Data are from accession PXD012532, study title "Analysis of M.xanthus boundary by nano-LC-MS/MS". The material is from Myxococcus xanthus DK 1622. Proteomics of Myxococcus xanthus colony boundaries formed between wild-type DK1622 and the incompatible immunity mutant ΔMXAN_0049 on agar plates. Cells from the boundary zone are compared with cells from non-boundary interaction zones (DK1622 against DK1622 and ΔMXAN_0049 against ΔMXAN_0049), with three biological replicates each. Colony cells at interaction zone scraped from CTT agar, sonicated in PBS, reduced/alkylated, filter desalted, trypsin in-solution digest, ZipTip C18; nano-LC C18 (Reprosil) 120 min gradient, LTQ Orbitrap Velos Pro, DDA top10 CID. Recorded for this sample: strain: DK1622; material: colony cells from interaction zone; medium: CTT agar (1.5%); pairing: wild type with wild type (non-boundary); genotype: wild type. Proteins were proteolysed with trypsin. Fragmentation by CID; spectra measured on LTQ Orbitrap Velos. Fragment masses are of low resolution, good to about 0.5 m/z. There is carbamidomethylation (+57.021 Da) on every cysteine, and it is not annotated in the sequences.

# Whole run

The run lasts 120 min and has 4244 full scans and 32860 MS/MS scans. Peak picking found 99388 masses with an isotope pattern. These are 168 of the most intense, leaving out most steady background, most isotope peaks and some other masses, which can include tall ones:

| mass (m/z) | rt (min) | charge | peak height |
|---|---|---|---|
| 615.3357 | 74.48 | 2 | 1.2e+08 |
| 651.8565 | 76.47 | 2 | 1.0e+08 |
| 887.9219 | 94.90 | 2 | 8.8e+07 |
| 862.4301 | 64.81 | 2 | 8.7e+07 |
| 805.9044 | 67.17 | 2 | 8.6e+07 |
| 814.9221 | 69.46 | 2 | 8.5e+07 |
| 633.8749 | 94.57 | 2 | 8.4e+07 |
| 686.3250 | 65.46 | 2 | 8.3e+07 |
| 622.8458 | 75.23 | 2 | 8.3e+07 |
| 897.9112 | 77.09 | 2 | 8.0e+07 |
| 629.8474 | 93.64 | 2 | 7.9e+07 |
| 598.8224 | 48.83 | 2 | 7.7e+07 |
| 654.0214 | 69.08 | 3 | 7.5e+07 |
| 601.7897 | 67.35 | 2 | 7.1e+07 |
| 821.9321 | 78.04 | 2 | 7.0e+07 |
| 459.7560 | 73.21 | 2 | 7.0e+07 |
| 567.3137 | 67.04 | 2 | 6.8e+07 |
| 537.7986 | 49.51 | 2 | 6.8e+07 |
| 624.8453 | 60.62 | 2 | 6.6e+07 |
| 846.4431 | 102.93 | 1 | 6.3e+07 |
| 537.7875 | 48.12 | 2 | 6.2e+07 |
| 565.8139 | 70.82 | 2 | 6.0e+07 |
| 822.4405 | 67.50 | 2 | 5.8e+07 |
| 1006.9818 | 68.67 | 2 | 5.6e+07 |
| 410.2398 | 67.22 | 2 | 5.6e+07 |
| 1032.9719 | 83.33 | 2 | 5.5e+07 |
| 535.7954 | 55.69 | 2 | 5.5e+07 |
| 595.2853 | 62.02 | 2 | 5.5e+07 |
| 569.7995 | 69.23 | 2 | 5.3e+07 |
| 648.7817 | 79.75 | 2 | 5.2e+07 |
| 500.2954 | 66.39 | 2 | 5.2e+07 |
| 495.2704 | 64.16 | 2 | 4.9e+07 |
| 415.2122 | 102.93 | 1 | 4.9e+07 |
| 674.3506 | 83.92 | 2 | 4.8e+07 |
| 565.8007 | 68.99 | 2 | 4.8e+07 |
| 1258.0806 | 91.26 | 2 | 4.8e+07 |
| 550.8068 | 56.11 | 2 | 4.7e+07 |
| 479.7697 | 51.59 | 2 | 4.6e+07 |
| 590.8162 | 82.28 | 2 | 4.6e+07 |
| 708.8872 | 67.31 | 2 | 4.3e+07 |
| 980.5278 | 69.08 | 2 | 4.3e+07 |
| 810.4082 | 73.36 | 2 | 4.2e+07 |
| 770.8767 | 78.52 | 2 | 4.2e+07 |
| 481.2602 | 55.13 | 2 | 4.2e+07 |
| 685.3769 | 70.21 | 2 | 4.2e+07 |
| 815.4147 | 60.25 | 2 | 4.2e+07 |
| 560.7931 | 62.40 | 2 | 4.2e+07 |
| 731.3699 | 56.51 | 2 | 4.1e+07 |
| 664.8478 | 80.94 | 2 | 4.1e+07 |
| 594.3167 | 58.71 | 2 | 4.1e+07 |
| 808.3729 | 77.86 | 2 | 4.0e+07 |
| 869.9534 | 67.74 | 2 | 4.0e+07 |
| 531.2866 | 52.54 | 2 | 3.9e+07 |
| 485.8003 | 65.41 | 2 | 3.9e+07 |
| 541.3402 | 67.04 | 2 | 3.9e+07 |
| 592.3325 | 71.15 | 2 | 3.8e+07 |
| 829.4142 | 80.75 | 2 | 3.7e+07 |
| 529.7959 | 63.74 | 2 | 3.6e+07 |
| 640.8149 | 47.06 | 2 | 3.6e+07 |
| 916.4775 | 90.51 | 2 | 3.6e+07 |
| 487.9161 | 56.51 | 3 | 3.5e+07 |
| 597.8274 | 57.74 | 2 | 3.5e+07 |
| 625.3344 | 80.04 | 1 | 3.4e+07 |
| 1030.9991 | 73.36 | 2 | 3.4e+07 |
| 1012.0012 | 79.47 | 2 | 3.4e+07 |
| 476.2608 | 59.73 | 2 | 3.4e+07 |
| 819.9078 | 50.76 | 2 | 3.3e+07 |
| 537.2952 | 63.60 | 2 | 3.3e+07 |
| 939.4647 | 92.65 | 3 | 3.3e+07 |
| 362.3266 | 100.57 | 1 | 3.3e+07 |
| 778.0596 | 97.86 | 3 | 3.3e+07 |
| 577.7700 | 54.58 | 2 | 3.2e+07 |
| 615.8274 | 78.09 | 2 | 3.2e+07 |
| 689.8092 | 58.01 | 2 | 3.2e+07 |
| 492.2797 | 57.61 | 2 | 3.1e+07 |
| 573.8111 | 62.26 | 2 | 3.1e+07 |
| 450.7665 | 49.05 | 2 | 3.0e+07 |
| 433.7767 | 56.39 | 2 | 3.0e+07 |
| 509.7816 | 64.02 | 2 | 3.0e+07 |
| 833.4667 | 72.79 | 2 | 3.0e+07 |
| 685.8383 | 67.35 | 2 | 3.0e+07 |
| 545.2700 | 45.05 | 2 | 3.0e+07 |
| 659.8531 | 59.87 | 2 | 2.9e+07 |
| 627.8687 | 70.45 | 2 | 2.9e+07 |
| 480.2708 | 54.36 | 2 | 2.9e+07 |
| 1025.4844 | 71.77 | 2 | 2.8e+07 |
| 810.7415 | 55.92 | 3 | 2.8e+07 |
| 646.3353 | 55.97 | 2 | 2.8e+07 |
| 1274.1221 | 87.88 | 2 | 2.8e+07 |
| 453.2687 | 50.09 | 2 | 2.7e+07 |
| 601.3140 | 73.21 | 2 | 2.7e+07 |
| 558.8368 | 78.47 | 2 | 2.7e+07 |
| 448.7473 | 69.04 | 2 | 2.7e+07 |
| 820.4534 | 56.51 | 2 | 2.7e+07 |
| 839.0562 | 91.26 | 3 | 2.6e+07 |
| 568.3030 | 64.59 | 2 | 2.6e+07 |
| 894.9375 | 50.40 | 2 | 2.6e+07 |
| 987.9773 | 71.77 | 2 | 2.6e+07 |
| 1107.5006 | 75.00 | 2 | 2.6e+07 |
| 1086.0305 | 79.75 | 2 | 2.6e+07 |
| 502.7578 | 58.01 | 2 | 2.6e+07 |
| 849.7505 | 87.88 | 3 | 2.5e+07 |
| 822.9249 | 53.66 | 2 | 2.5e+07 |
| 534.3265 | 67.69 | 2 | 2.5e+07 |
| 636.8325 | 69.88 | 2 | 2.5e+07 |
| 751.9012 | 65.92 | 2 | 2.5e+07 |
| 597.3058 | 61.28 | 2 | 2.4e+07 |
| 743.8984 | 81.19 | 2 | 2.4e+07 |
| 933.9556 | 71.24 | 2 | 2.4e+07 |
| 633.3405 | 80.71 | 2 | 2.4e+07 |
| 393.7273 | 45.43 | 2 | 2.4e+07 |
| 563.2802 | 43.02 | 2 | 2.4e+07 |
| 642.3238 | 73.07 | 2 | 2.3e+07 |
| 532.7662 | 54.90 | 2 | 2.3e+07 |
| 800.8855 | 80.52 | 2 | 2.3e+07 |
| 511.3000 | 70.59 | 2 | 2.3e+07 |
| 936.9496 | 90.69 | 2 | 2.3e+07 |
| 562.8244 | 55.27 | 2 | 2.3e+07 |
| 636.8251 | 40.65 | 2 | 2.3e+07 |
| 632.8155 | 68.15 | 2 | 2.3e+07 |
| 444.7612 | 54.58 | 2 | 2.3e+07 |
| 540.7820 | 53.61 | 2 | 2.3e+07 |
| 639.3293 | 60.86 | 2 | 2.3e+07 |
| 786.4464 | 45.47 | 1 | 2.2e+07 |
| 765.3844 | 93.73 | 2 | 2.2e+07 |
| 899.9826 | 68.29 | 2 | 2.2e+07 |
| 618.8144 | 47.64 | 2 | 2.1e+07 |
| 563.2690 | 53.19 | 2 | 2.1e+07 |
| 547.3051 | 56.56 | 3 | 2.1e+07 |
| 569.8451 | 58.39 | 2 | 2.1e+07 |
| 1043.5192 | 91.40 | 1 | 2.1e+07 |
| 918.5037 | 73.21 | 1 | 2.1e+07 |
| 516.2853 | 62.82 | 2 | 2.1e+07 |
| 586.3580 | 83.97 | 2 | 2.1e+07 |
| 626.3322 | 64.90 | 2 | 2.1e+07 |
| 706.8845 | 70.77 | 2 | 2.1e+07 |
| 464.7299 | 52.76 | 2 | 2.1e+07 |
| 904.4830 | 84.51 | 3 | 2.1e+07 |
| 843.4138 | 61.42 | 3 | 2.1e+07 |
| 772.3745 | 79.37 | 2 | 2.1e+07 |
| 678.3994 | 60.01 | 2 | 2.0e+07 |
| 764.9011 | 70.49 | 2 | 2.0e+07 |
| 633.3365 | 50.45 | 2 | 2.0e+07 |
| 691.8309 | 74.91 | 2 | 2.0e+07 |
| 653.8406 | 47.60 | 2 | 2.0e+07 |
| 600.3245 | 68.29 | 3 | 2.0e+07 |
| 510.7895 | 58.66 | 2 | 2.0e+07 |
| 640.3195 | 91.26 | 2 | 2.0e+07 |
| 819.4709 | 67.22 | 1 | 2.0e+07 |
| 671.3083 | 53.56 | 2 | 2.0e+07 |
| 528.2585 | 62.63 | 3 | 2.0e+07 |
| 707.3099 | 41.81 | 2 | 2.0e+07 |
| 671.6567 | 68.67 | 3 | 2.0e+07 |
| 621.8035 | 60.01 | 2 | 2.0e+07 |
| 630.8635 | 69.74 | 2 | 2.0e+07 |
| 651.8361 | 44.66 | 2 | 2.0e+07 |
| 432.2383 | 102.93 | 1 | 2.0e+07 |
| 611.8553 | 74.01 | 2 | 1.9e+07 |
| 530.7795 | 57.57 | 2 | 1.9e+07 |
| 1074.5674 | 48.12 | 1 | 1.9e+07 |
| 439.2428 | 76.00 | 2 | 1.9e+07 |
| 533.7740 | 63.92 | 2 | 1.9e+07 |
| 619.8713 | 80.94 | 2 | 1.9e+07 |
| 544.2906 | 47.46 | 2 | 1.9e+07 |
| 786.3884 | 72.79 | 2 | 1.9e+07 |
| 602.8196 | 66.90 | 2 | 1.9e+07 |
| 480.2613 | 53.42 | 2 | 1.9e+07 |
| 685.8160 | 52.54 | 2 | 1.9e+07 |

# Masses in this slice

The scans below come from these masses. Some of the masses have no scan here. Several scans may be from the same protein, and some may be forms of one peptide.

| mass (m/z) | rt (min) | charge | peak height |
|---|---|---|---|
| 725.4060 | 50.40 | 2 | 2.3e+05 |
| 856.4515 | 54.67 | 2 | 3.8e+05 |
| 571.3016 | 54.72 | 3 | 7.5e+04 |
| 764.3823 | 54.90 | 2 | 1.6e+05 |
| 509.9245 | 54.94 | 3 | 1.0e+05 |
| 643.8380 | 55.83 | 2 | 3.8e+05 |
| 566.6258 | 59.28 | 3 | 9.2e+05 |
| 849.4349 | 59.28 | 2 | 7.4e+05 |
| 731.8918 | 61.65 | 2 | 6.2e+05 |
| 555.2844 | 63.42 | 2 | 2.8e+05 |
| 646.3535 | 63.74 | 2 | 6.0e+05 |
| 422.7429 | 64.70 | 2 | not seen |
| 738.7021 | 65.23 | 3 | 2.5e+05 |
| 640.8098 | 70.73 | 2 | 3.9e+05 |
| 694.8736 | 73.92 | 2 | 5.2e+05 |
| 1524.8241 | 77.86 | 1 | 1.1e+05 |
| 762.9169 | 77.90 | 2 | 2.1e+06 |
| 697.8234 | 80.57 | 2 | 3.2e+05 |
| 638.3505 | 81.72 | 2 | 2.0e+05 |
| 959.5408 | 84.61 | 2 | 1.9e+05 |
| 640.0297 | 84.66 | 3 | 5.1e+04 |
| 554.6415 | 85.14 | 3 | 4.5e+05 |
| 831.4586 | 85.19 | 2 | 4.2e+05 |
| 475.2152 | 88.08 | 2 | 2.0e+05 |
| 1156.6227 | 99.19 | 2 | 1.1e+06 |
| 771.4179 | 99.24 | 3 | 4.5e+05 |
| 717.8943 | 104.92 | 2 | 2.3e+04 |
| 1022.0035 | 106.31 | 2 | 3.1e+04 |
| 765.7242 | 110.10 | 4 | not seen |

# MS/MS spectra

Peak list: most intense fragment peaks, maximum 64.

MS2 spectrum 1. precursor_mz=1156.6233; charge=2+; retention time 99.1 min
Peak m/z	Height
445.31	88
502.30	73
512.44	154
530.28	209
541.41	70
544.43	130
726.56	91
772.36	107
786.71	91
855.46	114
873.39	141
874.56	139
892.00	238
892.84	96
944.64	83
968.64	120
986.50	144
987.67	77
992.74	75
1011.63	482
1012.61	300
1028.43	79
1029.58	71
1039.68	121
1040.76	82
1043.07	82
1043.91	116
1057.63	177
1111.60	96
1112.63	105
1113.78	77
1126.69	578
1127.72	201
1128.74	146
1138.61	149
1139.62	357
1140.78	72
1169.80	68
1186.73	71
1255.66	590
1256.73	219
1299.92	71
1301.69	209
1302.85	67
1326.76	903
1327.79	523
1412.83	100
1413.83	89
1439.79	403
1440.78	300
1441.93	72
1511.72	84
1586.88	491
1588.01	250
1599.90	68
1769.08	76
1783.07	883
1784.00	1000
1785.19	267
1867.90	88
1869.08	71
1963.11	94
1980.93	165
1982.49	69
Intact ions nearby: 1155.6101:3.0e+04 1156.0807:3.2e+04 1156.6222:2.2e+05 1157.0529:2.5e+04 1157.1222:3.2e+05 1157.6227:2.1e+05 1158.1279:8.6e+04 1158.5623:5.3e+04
Putative peptide: EETGLPVFLAEDPLSAVVIGAGK
Probability correct: 99%
Not ruled out: none in contention
Source protein: Cell shape-determining protein MreB (mreB, A0A7Y4M679)
Fragment annotation: 445.31 -> y5; 502.30 -> a5; 530.28 -> b5; 544.43 -> y6; 726.56 -> b7; 855.46 -> b8-H2O; 873.39 -> b8; 892.00 -> y18++; 986.50 -> b9; 987.67 -> b9 iso1; 1011.63 -> y11; 1012.61 -> y11 iso1; 1039.68 -> b10-H2O; 1040.76 -> b10-H2O iso1; 1057.63 -> b10; 1126.69 -> y12; 1127.72 -> y12 iso1; 1186.73 -> b11; 1255.66 -> y13; 1256.73 -> y13 iso1; 1301.69 -> b12; 1302.85 -> b12 iso1; 1326.76 -> y14; 1327.79 -> y14 iso1; 1439.79 -> y15; 1440.78 -> y15 iso1; 1511.72 -> b14; 1586.88 -> y16; 1588.01 -> y16 iso1; 1769.08 -> b17; 1783.07 -> y18; 1784.00 -> y18 iso1; 1867.90 -> b18; 1869.08 -> b18 iso1; 1963.11 -> b19-H2O; 1980.93 -> b19

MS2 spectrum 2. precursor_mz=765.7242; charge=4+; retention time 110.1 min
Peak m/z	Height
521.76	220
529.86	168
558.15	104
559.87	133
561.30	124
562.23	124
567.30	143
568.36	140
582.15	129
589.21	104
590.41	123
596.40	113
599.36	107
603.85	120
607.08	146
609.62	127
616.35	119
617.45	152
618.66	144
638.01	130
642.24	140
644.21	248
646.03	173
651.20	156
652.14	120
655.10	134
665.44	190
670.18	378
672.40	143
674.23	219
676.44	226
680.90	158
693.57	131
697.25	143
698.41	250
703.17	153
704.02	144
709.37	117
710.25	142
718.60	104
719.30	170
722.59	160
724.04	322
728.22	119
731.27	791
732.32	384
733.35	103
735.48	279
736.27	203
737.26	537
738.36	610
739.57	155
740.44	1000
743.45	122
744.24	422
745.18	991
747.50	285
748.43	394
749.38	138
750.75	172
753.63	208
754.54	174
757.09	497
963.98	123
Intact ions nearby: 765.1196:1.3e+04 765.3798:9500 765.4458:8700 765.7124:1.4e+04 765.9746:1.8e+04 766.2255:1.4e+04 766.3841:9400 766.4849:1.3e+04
Putative peptide: none found

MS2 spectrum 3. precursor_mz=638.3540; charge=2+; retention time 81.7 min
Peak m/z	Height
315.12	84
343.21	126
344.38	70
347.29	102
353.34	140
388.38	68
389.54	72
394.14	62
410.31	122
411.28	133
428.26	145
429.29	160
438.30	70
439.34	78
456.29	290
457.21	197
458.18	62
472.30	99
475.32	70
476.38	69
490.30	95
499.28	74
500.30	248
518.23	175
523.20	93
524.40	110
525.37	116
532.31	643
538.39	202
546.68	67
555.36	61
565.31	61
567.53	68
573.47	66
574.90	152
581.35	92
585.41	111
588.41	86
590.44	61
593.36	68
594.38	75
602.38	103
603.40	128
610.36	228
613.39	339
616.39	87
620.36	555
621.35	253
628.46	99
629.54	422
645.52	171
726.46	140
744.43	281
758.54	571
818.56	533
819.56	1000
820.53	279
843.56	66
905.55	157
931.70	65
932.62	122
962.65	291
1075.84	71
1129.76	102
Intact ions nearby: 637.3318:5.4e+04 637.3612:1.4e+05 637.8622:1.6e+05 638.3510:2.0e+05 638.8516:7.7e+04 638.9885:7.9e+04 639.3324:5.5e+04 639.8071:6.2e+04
Putative peptide: EALGFILGQAEK
Probability correct: 99%
Not ruled out: none in contention
Source protein: Uncharacterized protein (MXAN_3802, Q1D5T9)
Fragment annotation: 343.21 -> a4; 347.29 -> y3; 353.34 -> b4-H2O; 475.32 -> y4; 490.30 -> a5; 500.30 -> b5-H2O; 518.23 -> b5; 532.31 -> y5; 538.39 -> y10++; 613.39 -> b6-H2O; 628.46 -> y6-NH3; 629.54 -> precursor-H2O++; 645.52 -> y6; 726.46 -> b7-H2O; 744.43 -> b7; 758.54 -> y7; 905.55 -> y8; 962.65 -> y9; 1075.84 -> y10; 1129.76 -> b11

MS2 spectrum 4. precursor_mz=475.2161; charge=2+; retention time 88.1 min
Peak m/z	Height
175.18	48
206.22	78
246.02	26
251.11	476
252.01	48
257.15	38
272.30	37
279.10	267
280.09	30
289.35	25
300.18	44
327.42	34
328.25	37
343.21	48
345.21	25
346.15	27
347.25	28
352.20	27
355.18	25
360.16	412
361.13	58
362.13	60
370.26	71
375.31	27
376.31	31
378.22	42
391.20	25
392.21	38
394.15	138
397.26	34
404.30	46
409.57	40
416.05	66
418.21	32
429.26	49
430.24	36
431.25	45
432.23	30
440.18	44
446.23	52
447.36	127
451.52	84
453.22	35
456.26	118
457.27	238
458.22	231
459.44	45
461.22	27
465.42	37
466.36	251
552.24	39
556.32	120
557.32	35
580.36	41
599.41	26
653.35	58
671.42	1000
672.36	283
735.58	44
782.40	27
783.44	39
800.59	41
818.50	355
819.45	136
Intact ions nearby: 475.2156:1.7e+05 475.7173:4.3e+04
Putative peptide: MFDWLHT
Probability correct: 99%
Not ruled out: none in contention
Source protein: Cell shape-determining protein MreB (mreB, A0A7Y4M679)
Fragment annotation: 251.11 -> a2; 257.15 -> y2; 279.10 -> b2; 352.20 -> y3-H2O; 370.26 -> y3; 394.15 -> b3; 466.36 -> precursor-H2O++; 556.32 -> y4; 557.32 -> y4 iso1; 580.36 -> b4; 653.35 -> y5-H2O; 671.42 -> y5; 672.36 -> y5 iso1; 818.50 -> y6; 819.45 -> y6 iso1

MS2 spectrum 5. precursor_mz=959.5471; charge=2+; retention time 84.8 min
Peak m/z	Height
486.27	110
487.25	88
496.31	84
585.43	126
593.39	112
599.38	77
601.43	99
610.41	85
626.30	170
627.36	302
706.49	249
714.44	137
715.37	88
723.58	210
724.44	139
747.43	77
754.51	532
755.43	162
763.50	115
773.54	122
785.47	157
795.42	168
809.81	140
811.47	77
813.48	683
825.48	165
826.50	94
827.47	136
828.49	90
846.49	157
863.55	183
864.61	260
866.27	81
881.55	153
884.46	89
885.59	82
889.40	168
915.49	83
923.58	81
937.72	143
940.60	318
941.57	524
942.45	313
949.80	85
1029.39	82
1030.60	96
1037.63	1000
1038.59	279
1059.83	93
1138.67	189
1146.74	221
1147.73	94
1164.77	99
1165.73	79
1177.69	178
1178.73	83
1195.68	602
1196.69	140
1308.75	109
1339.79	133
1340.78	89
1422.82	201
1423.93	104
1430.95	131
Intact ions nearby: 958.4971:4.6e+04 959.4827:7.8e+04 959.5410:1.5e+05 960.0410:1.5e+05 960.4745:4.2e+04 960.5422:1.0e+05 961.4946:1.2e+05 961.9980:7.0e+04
Putative peptide: GLLLVNLGTPDAPQTGPVR
Probability correct: 90%
Not ruled out: none in contention
Source protein: Ferrochelatase (hemH, Q1DC34)
Fragment annotation: 496.31 -> b5; 593.39 -> b6-NH3; 610.41 -> b6; 706.49 -> b7-NH3; 723.58 -> b7; 754.51 -> y7; 755.43 -> y7 iso1; 763.50 -> b8-NH3; 825.48 -> y8; 826.50 -> y8 iso1; 863.55 -> b9-H2O; 864.61 -> b9-NH3; 881.55 -> b9; 923.58 -> y9-NH3; 940.60 -> y9; 1037.63 -> y10; 1038.59 -> y10 iso1; 1138.67 -> y11; 1146.74 -> b12-H2O; 1164.77 -> b12; 1165.73 -> b12 iso1; 1177.69 -> y12-H2O; 1178.73 -> y12-H2O iso1; 1195.68 -> y12; 1196.69 -> y12 iso1; 1308.75 -> y13; 1422.82 -> y14; 1423.93 -> y14 iso1

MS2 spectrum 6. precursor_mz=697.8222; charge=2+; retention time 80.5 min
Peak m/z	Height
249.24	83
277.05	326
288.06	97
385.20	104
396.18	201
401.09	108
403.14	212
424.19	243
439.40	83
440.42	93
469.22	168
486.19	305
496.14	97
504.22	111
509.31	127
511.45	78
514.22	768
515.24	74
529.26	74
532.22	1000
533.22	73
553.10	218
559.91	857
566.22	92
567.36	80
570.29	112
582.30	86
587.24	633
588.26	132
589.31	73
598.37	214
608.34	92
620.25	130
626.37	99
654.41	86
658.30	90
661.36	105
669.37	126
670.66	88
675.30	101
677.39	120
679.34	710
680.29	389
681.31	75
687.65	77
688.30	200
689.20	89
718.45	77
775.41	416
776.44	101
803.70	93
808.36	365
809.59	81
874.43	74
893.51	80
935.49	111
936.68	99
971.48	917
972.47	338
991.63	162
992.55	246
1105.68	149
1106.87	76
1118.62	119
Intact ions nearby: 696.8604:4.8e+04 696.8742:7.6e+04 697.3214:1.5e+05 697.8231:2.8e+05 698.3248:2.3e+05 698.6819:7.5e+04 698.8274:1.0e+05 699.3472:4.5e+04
Putative peptide: FEFPVGMPEEGR
Probability correct: 99%
Not ruled out: none in contention
Source protein: Lipoprotein (MXAN_6974, Q1CWY4)
Fragment annotation: 249.24 -> a2; 277.05 -> b2; 396.18 -> a3; 424.19 -> b3; 486.19 -> y9++; 559.91 -> y10++; 570.29 -> y5-NH3; 587.24 -> y5; 588.26 -> y5 iso1; 620.25 -> b5; 677.39 -> b6; 718.45 -> y6; 775.41 -> y7; 776.44 -> y7 iso1; 808.36 -> b7; 874.43 -> y8; 971.48 -> y9; 972.47 -> y9 iso1; 1118.62 -> y10

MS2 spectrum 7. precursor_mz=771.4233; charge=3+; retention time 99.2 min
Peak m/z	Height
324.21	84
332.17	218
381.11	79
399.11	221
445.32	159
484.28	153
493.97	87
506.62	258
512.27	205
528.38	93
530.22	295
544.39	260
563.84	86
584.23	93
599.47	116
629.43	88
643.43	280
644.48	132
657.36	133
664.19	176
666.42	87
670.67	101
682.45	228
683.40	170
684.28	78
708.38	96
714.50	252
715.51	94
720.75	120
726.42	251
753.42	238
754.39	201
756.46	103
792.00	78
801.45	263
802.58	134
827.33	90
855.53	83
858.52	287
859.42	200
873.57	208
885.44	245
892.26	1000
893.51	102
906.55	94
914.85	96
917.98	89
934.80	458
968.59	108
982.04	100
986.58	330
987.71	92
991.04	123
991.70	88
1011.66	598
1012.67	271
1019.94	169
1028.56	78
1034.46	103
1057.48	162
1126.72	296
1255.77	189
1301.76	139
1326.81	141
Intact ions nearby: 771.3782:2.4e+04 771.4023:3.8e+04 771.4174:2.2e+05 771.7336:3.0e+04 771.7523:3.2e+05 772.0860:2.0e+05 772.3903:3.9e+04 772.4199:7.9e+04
The same neutral mass as scan 1, in a different charge state and at about the same time. Shared peaks include scan 1's b12, y5, y6, y11, y12, y13, y14 and y18++.
Putative peptide: EETGLPVFLAEDPLSAVVIGAGK
Probability correct: 99%
Not ruled out: none in contention
Source protein: Cell shape-determining protein MreB (mreB, A0A7Y4M679)
Fragment annotation: 332.17 -> y4 or a3; 445.32 -> y5; 506.62 -> y11++; 512.27 -> b5-H2O; 530.22 -> b5; 544.39 -> y6; 563.84 -> y12++; 643.43 -> y7; 644.48 -> y7 iso1; 664.19 -> y14++; 708.38 -> b7-H2O; 714.50 -> y8; 715.51 -> y8 iso1; 720.75 -> y15++; 726.42 -> b7; 756.46 -> b14++; 801.45 -> y9; 802.58 -> y9 iso1; 873.57 -> b8; 892.26 -> y18++; 934.80 -> b18++; 982.04 -> b19-H2O++; 986.58 -> b9; 987.71 -> b9 iso1; 991.04 -> b19++; 1011.66 -> y11; 1012.67 -> y11 iso1; 1126.72 -> y12; 1255.77 -> y13; 1301.76 -> b12; 1326.81 -> y14

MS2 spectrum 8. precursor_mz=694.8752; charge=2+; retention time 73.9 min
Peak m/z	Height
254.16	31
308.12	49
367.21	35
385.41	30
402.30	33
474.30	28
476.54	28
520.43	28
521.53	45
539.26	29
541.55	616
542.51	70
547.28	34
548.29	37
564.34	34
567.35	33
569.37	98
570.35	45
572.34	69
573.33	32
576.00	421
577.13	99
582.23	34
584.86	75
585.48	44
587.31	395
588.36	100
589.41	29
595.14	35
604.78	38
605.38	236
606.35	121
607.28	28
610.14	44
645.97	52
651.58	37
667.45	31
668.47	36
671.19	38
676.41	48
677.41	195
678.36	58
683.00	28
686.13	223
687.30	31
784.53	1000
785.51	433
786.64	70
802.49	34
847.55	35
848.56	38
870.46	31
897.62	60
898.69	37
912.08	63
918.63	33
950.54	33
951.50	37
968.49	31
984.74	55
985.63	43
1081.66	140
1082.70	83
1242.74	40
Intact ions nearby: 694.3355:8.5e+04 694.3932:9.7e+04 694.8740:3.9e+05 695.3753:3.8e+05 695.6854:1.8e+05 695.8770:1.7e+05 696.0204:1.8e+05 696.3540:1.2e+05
Putative peptide: YGSPSIPDGIAALK
Probability correct: 99%
Not ruled out: none in contention
Source protein: Ferrochelatase (hemH, Q1DC34)
Fragment annotation: 308.12 -> b3; 385.41 -> y4-NH3; 402.30 -> y4; 474.30 -> b5-H2O; 541.55 -> y11++; 572.34 -> y6; 573.33 -> y6 iso1; 576.00 -> y12-H2O++; 584.86 -> y12++; 587.31 -> b6-H2O; 588.36 -> b6-H2O iso1; 605.38 -> b6; 606.35 -> b6 iso1; 686.13 -> precursor-H2O++; 784.53 -> y8; 785.51 -> y8 iso1; 897.62 -> y9; 898.69 -> y9 iso1; 984.74 -> y10; 985.63 -> y10 iso1; 1081.66 -> y11; 1082.70 -> y11 iso1; 1242.74 -> b13

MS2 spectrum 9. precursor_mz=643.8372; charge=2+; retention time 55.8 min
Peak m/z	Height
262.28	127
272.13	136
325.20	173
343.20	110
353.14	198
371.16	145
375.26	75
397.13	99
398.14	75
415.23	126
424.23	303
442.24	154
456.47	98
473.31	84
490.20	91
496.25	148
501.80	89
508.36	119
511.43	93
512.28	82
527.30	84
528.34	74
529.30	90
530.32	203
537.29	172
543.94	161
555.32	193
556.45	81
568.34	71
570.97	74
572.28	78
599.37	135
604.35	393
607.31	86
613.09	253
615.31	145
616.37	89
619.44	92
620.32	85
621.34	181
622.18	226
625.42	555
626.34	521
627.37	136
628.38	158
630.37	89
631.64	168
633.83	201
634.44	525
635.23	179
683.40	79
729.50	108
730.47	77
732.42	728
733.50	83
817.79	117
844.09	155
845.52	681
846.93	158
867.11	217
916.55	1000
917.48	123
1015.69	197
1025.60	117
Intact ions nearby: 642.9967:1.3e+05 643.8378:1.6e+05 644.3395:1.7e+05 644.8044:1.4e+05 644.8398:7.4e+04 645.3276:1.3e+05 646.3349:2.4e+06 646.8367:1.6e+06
Putative peptide: EAAVALQNDLSR
Probability correct: 99%
Not ruled out: none in contention
Source protein: Methyl-accepting chemotaxis protein (MXAN_6950, Q1CX08)
Fragment annotation: 262.28 -> y2; 272.13 -> b3; 343.20 -> a4; 353.14 -> b4-H2O; 371.16 -> b4; 375.26 -> y3; 424.23 -> b5-H2O; 442.24 -> b5; 473.31 -> y4-NH3; 490.20 -> y4; 508.36 -> y9++; 537.29 -> b6-H2O; 543.94 -> y10++; 555.32 -> b6; 556.45 -> b6 iso1; 604.35 -> y5; 634.44 -> precursor-H2O++; 683.40 -> b7; 732.42 -> y6; 733.50 -> y6 iso1; 845.52 -> y7; 916.55 -> y8; 917.48 -> y8 iso1; 1015.69 -> y9; 1025.60 -> b10

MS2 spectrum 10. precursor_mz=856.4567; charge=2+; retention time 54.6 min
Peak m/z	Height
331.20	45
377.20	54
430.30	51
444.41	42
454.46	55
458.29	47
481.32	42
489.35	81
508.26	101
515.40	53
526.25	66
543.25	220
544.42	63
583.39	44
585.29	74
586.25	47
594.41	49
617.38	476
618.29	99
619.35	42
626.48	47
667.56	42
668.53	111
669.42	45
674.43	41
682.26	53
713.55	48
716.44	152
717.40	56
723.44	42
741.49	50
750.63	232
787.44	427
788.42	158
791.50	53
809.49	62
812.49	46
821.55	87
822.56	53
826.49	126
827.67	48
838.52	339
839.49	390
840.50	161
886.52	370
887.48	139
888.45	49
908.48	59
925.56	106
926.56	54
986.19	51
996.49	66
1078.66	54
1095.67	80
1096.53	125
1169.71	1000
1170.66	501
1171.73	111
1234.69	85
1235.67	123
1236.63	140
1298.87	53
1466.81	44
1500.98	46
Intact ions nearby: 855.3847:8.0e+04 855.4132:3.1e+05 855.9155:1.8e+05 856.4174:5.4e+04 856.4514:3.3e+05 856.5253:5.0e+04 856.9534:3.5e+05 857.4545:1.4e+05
Putative peptide: IVSNEPSVVAVQQDAR
Probability correct: 99%
Not ruled out: none in contention
Source protein: Cell shape-determining protein MreB (mreB, A0A7Y4M679)
Fragment annotation: 489.35 -> y4; 515.40 -> a5; 526.25 -> b5-NH3; 543.25 -> b5; 544.42 -> b5 iso1; 585.29 -> y11++; 617.38 -> y5; 618.29 -> y5 iso1; 716.44 -> y6; 717.40 -> y6 iso1; 750.63 -> y14++; 787.44 -> y7; 788.42 -> y7 iso1; 809.49 -> b8-NH3; 826.49 -> b8; 827.67 -> b8 iso1; 886.52 -> y8; 887.48 -> y8 iso1; 908.48 -> b9-NH3; 925.56 -> b9; 926.56 -> b9 iso1; 996.49 -> b10; 1078.66 -> b11-NH3; 1095.67 -> b11; 1169.71 -> y11; 1170.66 -> y11 iso1; 1298.87 -> y12; 1466.81 -> b14

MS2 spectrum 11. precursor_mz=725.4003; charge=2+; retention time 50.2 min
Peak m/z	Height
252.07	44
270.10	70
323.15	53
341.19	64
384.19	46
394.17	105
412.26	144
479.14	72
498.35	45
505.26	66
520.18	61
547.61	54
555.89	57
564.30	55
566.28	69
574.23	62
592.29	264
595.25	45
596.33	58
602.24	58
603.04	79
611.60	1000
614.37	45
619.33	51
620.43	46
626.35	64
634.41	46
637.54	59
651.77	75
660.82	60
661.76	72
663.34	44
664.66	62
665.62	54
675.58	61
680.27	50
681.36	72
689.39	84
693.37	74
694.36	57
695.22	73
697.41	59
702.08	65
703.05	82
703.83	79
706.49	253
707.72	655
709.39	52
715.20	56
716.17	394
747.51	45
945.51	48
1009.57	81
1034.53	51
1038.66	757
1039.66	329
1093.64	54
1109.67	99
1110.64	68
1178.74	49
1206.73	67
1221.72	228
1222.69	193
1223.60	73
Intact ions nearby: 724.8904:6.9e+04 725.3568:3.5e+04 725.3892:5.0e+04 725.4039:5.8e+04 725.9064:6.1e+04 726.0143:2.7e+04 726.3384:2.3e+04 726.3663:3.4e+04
Putative peptide: PATAAPAQQGVTLPK
Probability correct: 60%
Not ruled out: none in contention
Source protein: Peptidase, M16 (Pitrilysin) family (MXAN_0792, Q1DE68), if the peptide is right
Fragment annotation: 252.07 -> b3-H2O; 270.10 -> b3; 323.15 -> b4-H2O; 341.19 -> b4; 384.19 -> a5; 394.17 -> b5-H2O; 412.26 -> b5; 596.33 -> y6-H2O; 614.37 -> y6; 716.17 -> precursor-H2O++; 1038.66 -> y10; 1039.66 -> y10 iso1; 1093.64 -> b12; 1109.67 -> y11; 1110.64 -> y11 iso1; 1206.73 -> b13

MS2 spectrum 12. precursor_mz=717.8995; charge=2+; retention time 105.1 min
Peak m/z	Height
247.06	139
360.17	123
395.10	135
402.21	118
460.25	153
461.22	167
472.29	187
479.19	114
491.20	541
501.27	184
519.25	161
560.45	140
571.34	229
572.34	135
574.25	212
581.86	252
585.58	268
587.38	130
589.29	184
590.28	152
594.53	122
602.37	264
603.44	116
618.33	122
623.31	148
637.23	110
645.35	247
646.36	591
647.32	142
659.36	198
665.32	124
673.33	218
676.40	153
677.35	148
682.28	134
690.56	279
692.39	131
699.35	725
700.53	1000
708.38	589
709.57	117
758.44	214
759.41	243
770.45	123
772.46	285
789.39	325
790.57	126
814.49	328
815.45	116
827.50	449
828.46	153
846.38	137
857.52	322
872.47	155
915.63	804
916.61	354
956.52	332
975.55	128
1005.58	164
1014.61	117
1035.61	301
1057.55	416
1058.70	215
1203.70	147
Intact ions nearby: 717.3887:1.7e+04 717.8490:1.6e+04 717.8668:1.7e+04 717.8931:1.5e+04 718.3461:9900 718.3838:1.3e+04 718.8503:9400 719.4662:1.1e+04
Putative peptide: unidentified

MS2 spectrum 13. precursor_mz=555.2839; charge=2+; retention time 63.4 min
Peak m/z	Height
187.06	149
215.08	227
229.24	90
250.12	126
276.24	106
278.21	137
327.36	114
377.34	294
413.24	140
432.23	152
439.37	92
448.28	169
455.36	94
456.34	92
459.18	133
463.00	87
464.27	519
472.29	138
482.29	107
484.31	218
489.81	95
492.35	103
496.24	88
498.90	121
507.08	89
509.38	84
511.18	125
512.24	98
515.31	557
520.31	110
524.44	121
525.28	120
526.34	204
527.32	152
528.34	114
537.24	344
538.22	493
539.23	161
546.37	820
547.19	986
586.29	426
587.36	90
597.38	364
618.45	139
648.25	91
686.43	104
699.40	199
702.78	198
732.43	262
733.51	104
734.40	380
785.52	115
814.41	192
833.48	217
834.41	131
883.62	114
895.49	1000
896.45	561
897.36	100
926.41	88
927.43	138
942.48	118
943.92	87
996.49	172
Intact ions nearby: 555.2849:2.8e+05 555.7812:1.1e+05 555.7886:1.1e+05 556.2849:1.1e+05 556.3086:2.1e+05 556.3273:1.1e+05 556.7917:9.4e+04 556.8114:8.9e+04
Putative peptide: LTYNWGVEK
Probability correct: 99%
Not ruled out: none in contention
Source protein: lactoylglutathione lyase (gloA, Q1DF23)
Fragment annotation: 187.06 -> a2; 215.08 -> b2; 276.24 -> y2; 432.23 -> y4; 448.28 -> y7++; 492.35 -> b4; 498.90 -> y8++; 546.37 -> precursor-H2O++; 547.19 -> precursor-NH3++; 618.45 -> y5; 732.43 -> y6; 733.51 -> y6 iso1; 895.49 -> y7; 896.45 -> y7 iso1; 996.49 -> y8

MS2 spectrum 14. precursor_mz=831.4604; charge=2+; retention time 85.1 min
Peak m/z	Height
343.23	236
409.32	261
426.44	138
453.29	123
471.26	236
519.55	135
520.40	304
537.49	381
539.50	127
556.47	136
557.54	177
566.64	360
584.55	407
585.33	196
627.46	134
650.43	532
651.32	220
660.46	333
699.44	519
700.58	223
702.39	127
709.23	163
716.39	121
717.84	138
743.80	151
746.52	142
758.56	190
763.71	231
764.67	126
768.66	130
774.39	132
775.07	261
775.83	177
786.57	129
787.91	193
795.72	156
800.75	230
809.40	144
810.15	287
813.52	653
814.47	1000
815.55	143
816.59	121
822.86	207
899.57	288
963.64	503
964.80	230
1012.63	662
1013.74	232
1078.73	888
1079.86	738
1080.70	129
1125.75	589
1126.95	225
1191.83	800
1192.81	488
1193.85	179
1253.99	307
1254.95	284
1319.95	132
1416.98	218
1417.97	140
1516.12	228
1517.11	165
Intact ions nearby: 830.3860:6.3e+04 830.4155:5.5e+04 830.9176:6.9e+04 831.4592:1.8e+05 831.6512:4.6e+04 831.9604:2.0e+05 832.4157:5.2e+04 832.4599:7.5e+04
Putative peptide: IGGDKLDEAIIQYVK
Probability correct: 99%
Not ruled out: none in contention
Source protein: Cell shape-determining protein MreB (mreB, A0A7Y4M679)
Fragment annotation: 343.23 -> b4; 409.32 -> y3; 453.29 -> b5-H2O; 471.26 -> b5; 520.40 -> y4-NH3; 537.49 -> y4; 556.47 -> a6; 584.55 -> b6; 627.46 -> b12++; 650.43 -> y5; 651.32 -> y5 iso1; 660.46 -> y11++; 699.44 -> b7; 700.58 -> b7 iso1; 746.52 -> y6-NH3 or y13++; 758.56 -> b14++; 763.71 -> y6; 764.67 -> y6 iso1; 775.07 -> y14++; 899.57 -> b9; 963.64 -> y8; 964.80 -> y8 iso1; 1012.63 -> b10; 1013.74 -> b10 iso1; 1078.73 -> y9; 1079.86 -> y9 iso1; 1125.75 -> b11; 1191.83 -> y10; 1192.81 -> y10 iso1; 1319.95 -> y11

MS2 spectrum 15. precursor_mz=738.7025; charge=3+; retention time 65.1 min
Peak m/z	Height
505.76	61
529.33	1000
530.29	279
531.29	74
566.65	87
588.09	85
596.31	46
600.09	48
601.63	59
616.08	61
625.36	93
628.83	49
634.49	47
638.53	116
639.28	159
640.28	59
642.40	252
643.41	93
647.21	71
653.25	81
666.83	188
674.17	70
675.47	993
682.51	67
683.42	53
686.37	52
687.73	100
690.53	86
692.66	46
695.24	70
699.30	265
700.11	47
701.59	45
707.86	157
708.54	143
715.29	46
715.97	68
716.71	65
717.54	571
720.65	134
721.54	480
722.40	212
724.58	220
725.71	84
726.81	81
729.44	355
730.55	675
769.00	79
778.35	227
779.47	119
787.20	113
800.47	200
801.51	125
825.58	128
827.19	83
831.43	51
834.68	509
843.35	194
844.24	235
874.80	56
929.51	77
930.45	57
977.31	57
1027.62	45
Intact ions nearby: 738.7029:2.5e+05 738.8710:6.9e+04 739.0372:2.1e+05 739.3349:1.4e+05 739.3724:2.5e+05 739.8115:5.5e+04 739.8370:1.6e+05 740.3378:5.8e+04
Putative peptide: FAGHPYGTPVNGSEASLPGLSR
Probability correct: 90%
Not ruled out: none in contention
Source protein: Peptidase, M16 (Pitrilysin) family (MXAN_0792, Q1DE68)
Fragment annotation: 529.33 -> y5; 530.29 -> y5 iso1; 625.36 -> y6-NH3; 642.40 -> y6; 707.86 -> b14++; 729.44 -> y7; 787.20 -> b16++; 800.47 -> y8; 801.51 -> y8 iso1; 831.43 -> b8; 843.35 -> b17++; 929.51 -> y9; 930.45 -> y9 iso1; 1027.62 -> b10

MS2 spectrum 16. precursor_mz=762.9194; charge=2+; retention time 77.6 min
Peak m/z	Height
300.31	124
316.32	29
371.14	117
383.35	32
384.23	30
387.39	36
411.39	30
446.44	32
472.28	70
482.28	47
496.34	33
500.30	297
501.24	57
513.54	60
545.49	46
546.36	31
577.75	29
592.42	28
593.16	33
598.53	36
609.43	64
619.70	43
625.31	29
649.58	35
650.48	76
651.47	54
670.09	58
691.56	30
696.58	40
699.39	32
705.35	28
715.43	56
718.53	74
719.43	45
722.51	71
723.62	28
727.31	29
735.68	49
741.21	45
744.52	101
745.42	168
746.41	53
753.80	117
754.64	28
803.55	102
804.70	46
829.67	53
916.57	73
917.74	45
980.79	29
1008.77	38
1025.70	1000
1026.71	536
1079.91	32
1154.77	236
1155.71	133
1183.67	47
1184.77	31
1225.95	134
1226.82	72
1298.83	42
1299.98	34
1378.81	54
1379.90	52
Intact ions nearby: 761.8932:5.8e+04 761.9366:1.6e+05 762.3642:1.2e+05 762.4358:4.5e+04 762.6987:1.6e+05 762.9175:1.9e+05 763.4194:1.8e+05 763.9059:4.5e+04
Putative peptide: DALAEPVNGIVEAVK
Probability correct: 99%
Not ruled out: none in contention
Source protein: Cell shape-determining protein MreB (mreB, A0A7Y4M679)
Fragment annotation: 300.31 -> b3; 371.14 -> b4; 446.44 -> y4; 472.28 -> a5; 482.28 -> b5-H2O; 500.30 -> b5; 501.24 -> b5 iso1; 545.49 -> y5; 670.09 -> y13++; 715.43 -> y7; 753.80 -> precursor-H2O++; 829.67 -> y8; 980.79 -> b10; 1025.70 -> y10; 1026.71 -> y10 iso1; 1154.77 -> y11; 1155.71 -> y11 iso1; 1225.95 -> y12; 1226.82 -> y12 iso1; 1378.81 -> b14; 1379.90 -> b14 iso1

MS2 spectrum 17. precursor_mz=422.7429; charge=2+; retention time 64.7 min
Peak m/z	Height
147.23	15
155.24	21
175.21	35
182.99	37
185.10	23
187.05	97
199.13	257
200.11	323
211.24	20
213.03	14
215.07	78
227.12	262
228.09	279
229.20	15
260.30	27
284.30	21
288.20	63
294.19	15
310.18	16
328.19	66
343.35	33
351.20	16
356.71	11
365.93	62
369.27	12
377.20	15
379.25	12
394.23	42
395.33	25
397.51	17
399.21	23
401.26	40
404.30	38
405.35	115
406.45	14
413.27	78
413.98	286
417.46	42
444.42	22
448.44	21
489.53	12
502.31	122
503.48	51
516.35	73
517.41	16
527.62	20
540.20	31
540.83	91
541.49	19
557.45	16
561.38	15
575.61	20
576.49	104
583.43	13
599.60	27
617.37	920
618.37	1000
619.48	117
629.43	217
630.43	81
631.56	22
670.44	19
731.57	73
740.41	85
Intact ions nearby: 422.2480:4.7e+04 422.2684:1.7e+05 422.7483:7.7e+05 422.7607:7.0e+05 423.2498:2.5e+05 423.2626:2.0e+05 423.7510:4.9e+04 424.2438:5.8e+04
Putative peptide: NLDTLLR
Probability correct: 90%
Not ruled out: none in contention
Source protein: Cell shape-determining protein MreB (mreB, A0A7Y4M679)
Fragment annotation: 175.21 -> y1; 200.11 -> a2; 211.24 -> b2-NH3; 228.09 -> b2; 288.20 -> y2; 343.35 -> b3; 401.26 -> y3; 413.98 -> precursor-H2O++; 502.31 -> y4; 503.48 -> y4 iso1; 540.20 -> b5-NH3; 617.37 -> y5

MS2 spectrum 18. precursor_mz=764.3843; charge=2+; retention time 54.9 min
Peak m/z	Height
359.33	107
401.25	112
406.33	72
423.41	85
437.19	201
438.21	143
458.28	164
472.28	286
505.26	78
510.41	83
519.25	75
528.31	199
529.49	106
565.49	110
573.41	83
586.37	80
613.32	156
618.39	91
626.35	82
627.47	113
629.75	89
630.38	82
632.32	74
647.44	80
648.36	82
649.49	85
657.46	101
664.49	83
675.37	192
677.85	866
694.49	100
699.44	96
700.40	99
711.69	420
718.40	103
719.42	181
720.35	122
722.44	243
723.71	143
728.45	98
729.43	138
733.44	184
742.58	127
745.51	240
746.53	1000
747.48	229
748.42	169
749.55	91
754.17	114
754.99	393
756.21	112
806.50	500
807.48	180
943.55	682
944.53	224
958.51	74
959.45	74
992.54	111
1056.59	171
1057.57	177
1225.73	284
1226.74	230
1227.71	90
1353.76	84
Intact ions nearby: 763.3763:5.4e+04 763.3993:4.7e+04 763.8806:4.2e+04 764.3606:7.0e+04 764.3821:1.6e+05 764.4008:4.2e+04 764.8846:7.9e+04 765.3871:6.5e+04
Putative peptide: LGVSDIHGTCEAIR
Probability correct: 99%
Not ruled out: none in contention
Source protein: lactoylglutathione lyase (gloA, Q1DF23)
Fragment annotation: 359.33 -> y3; 472.28 -> b5; 586.37 -> y10++; 648.36 -> y5; 694.49 -> a7; 722.44 -> b7; 754.99 -> precursor-H2O++; 806.50 -> y7; 807.48 -> y7 iso1; 943.55 -> y8; 944.53 -> y8 iso1; 1056.59 -> y9; 1353.76 -> b13

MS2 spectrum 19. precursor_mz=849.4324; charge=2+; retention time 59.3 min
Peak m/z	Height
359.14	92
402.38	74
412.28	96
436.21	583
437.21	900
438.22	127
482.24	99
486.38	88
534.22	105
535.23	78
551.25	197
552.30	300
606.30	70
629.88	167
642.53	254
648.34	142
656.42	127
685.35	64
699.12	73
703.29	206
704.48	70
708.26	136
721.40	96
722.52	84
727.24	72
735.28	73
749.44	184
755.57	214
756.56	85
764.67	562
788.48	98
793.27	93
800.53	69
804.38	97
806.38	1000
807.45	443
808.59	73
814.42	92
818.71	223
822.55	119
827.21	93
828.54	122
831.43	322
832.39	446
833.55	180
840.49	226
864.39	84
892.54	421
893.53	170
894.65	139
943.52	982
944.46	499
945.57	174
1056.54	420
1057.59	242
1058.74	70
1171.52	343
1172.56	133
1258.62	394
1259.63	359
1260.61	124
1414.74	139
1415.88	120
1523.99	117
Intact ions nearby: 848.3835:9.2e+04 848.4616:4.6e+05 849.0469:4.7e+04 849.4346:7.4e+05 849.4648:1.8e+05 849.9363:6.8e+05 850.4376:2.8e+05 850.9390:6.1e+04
Against scan 18, the neutral mass is about 170.10 Da heavier. Shared peaks include that scan's y3, y5, y7, y8 and y9. Moved by the same mass: scan 18's b5 to 642.53 (b7 here), b7 to 892.54 (b9 here).
Putative peptide: VALGVSDIHGTCEAIR
Probability correct: 99%
Not ruled out: none in contention
Source protein: lactoylglutathione lyase (gloA, Q1DF23)
Fragment annotation: 359.14 -> y3; 412.28 -> a5; 629.88 -> y11++; 642.53 -> b7; 648.34 -> y5; 699.12 -> y13-H2O++; 749.44 -> y6; 755.57 -> b8; 756.56 -> b8 iso1; 764.67 -> y14++; 788.48 -> y7-H2O; 806.38 -> y7; 807.45 -> y7 iso1; 840.49 -> precursor-H2O++; 892.54 -> b9; 893.53 -> b9 iso1; 943.52 -> y8; 944.46 -> y8 iso1; 1056.54 -> y9; 1057.59 -> y9 iso1; 1171.52 -> y10; 1172.56 -> y10 iso1; 1258.62 -> y11; 1259.63 -> y11 iso1; 1414.74 -> y13; 1415.88 -> y13 iso1

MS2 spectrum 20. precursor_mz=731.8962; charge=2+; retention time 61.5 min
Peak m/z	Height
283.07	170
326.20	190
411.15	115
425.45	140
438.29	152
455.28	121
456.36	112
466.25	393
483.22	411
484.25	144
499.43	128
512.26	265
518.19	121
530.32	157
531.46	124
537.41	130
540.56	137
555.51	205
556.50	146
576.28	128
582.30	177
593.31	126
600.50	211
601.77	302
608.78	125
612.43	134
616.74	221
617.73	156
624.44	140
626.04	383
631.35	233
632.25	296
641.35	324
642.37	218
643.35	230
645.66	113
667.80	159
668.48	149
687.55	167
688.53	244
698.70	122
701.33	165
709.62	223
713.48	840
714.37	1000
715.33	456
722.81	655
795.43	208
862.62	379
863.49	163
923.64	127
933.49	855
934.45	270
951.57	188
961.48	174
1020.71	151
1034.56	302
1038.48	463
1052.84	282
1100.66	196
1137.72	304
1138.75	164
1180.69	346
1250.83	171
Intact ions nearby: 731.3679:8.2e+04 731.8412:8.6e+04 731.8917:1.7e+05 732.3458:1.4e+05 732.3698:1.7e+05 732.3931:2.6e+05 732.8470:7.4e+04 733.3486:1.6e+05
Putative peptide: VLLVDKPDATQTY
Probability correct: 99%
Not ruled out: none in contention
Source protein: Peptidase, M16 (Pitrilysin) family (MXAN_0792, Q1DE68)
Fragment annotation: 283.07 -> y2; 326.20 -> b3; 411.15 -> y3; 425.45 -> b4; 512.26 -> y4; 626.04 -> y11++; 641.35 -> b12++; 668.48 -> b6; 722.81 -> precursor-H2O++; 795.43 -> y7; 862.62 -> b8-H2O; 933.49 -> b9-H2O; 934.45 -> b9-H2O iso1; 951.57 -> b9; 1034.56 -> b10-H2O; 1038.48 -> y9; 1137.72 -> y10; 1138.75 -> y10 iso1; 1180.69 -> b11

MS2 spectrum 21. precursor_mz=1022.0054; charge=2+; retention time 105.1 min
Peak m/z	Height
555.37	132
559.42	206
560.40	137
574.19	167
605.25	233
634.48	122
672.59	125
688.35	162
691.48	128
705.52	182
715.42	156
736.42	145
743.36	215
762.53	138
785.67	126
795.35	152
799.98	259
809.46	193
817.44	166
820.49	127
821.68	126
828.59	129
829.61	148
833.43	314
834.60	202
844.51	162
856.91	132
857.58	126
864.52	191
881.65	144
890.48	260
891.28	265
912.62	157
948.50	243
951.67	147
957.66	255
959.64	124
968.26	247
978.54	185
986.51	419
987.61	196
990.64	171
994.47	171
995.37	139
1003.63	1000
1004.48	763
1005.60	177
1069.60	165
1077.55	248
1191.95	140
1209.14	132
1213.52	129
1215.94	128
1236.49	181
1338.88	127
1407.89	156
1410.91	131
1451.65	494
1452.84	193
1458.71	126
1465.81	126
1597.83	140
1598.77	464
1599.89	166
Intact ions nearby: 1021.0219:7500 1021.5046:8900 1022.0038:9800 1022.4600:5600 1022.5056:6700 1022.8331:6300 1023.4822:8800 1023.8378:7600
Putative peptide: no confident match

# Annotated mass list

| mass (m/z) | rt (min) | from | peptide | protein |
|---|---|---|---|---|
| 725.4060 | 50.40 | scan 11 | PATAAPAQQGVTLPK (uncertain) | Peptidase, M16 (Pitrilysin) family (Q1DE68), if the peptide is right |
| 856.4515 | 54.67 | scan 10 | IVSNEPSVVAVQQDAR | mreB |
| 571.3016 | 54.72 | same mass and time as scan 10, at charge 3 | IVSNEPSVVAVQQDAR | mreB |
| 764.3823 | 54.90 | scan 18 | LGVSDIHGTCEAIR | gloA |
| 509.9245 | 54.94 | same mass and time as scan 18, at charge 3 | LGVSDIHGTCEAIR | gloA |
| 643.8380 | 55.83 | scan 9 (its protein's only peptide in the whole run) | EAAVALQNDLSR | Methyl-accepting chemotaxis protein (Q1CX08) (rests on one peptide) |
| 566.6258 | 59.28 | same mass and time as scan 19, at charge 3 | VALGVSDIHGTCEAIR | gloA |
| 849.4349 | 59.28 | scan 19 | VALGVSDIHGTCEAIR | gloA |
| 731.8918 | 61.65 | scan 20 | VLLVDKPDATQTY | Peptidase, M16 (Pitrilysin) family (Q1DE68) |
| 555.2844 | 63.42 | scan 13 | LTYNWGVEK | gloA |
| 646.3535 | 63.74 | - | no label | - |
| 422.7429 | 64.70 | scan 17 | NLDTLLR | mreB |
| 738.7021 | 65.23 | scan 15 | FAGHPYGTPVNGSEASLPGLSR | Peptidase, M16 (Pitrilysin) family (Q1DE68) |
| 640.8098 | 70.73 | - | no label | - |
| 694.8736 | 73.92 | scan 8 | YGSPSIPDGIAALK | hemH |
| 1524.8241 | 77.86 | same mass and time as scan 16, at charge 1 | DALAEPVNGIVEAVK | mreB |
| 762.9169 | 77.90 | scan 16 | DALAEPVNGIVEAVK | mreB |
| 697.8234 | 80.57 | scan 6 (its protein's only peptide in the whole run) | FEFPVGMPEEGR | Lipoprotein (Q1CWY4) (rests on one peptide) |
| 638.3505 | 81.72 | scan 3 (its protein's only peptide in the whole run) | EALGFILGQAEK | Uncharacterized protein (Q1D5T9) (rests on one peptide) |
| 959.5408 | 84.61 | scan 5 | GLLLVNLGTPDAPQTGPVR | hemH |
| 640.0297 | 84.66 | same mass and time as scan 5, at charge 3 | GLLLVNLGTPDAPQTGPVR | hemH |
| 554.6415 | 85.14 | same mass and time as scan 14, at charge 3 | IGGDKLDEAIIQYVK | mreB |
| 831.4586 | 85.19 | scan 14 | IGGDKLDEAIIQYVK | mreB |
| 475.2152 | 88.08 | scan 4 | MFDWLHT | mreB |
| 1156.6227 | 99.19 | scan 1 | EETGLPVFLAEDPLSAVVIGAGK | mreB |
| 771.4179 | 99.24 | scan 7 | EETGLPVFLAEDPLSAVVIGAGK | mreB |
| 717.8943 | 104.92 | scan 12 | no label | - |
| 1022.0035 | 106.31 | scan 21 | no label | - |
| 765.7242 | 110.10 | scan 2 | no label | - |

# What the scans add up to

- Scans 1, 4, 7, 10, 14, 16 and 17: 6 peptides of Cell shape-determining protein MreB (mreB, A0A7Y4M679). These scans cover residues 1-7, 31-46, 187-201, 256-270 and 300-329 of its 344 residues.
- Scans 5 and 8: 2 peptides of Ferrochelatase (hemH, Q1DC34). These scans cover residues 9-27 and 105-118 of its 364 residues.
- Scans 13, 18 and 19: 3 peptides of lactoylglutathione lyase (gloA, Q1DF23). These scans cover residues 57-65 and 75-90 of its 128 residues.
- Scans 15 and 20: 2 peptides of Peptidase, M16 (Pitrilysin) family (MXAN_0792, Q1DE68). These scans cover residues 193-214 and 275-287 of its 486 residues. Scan 11 may belong here too.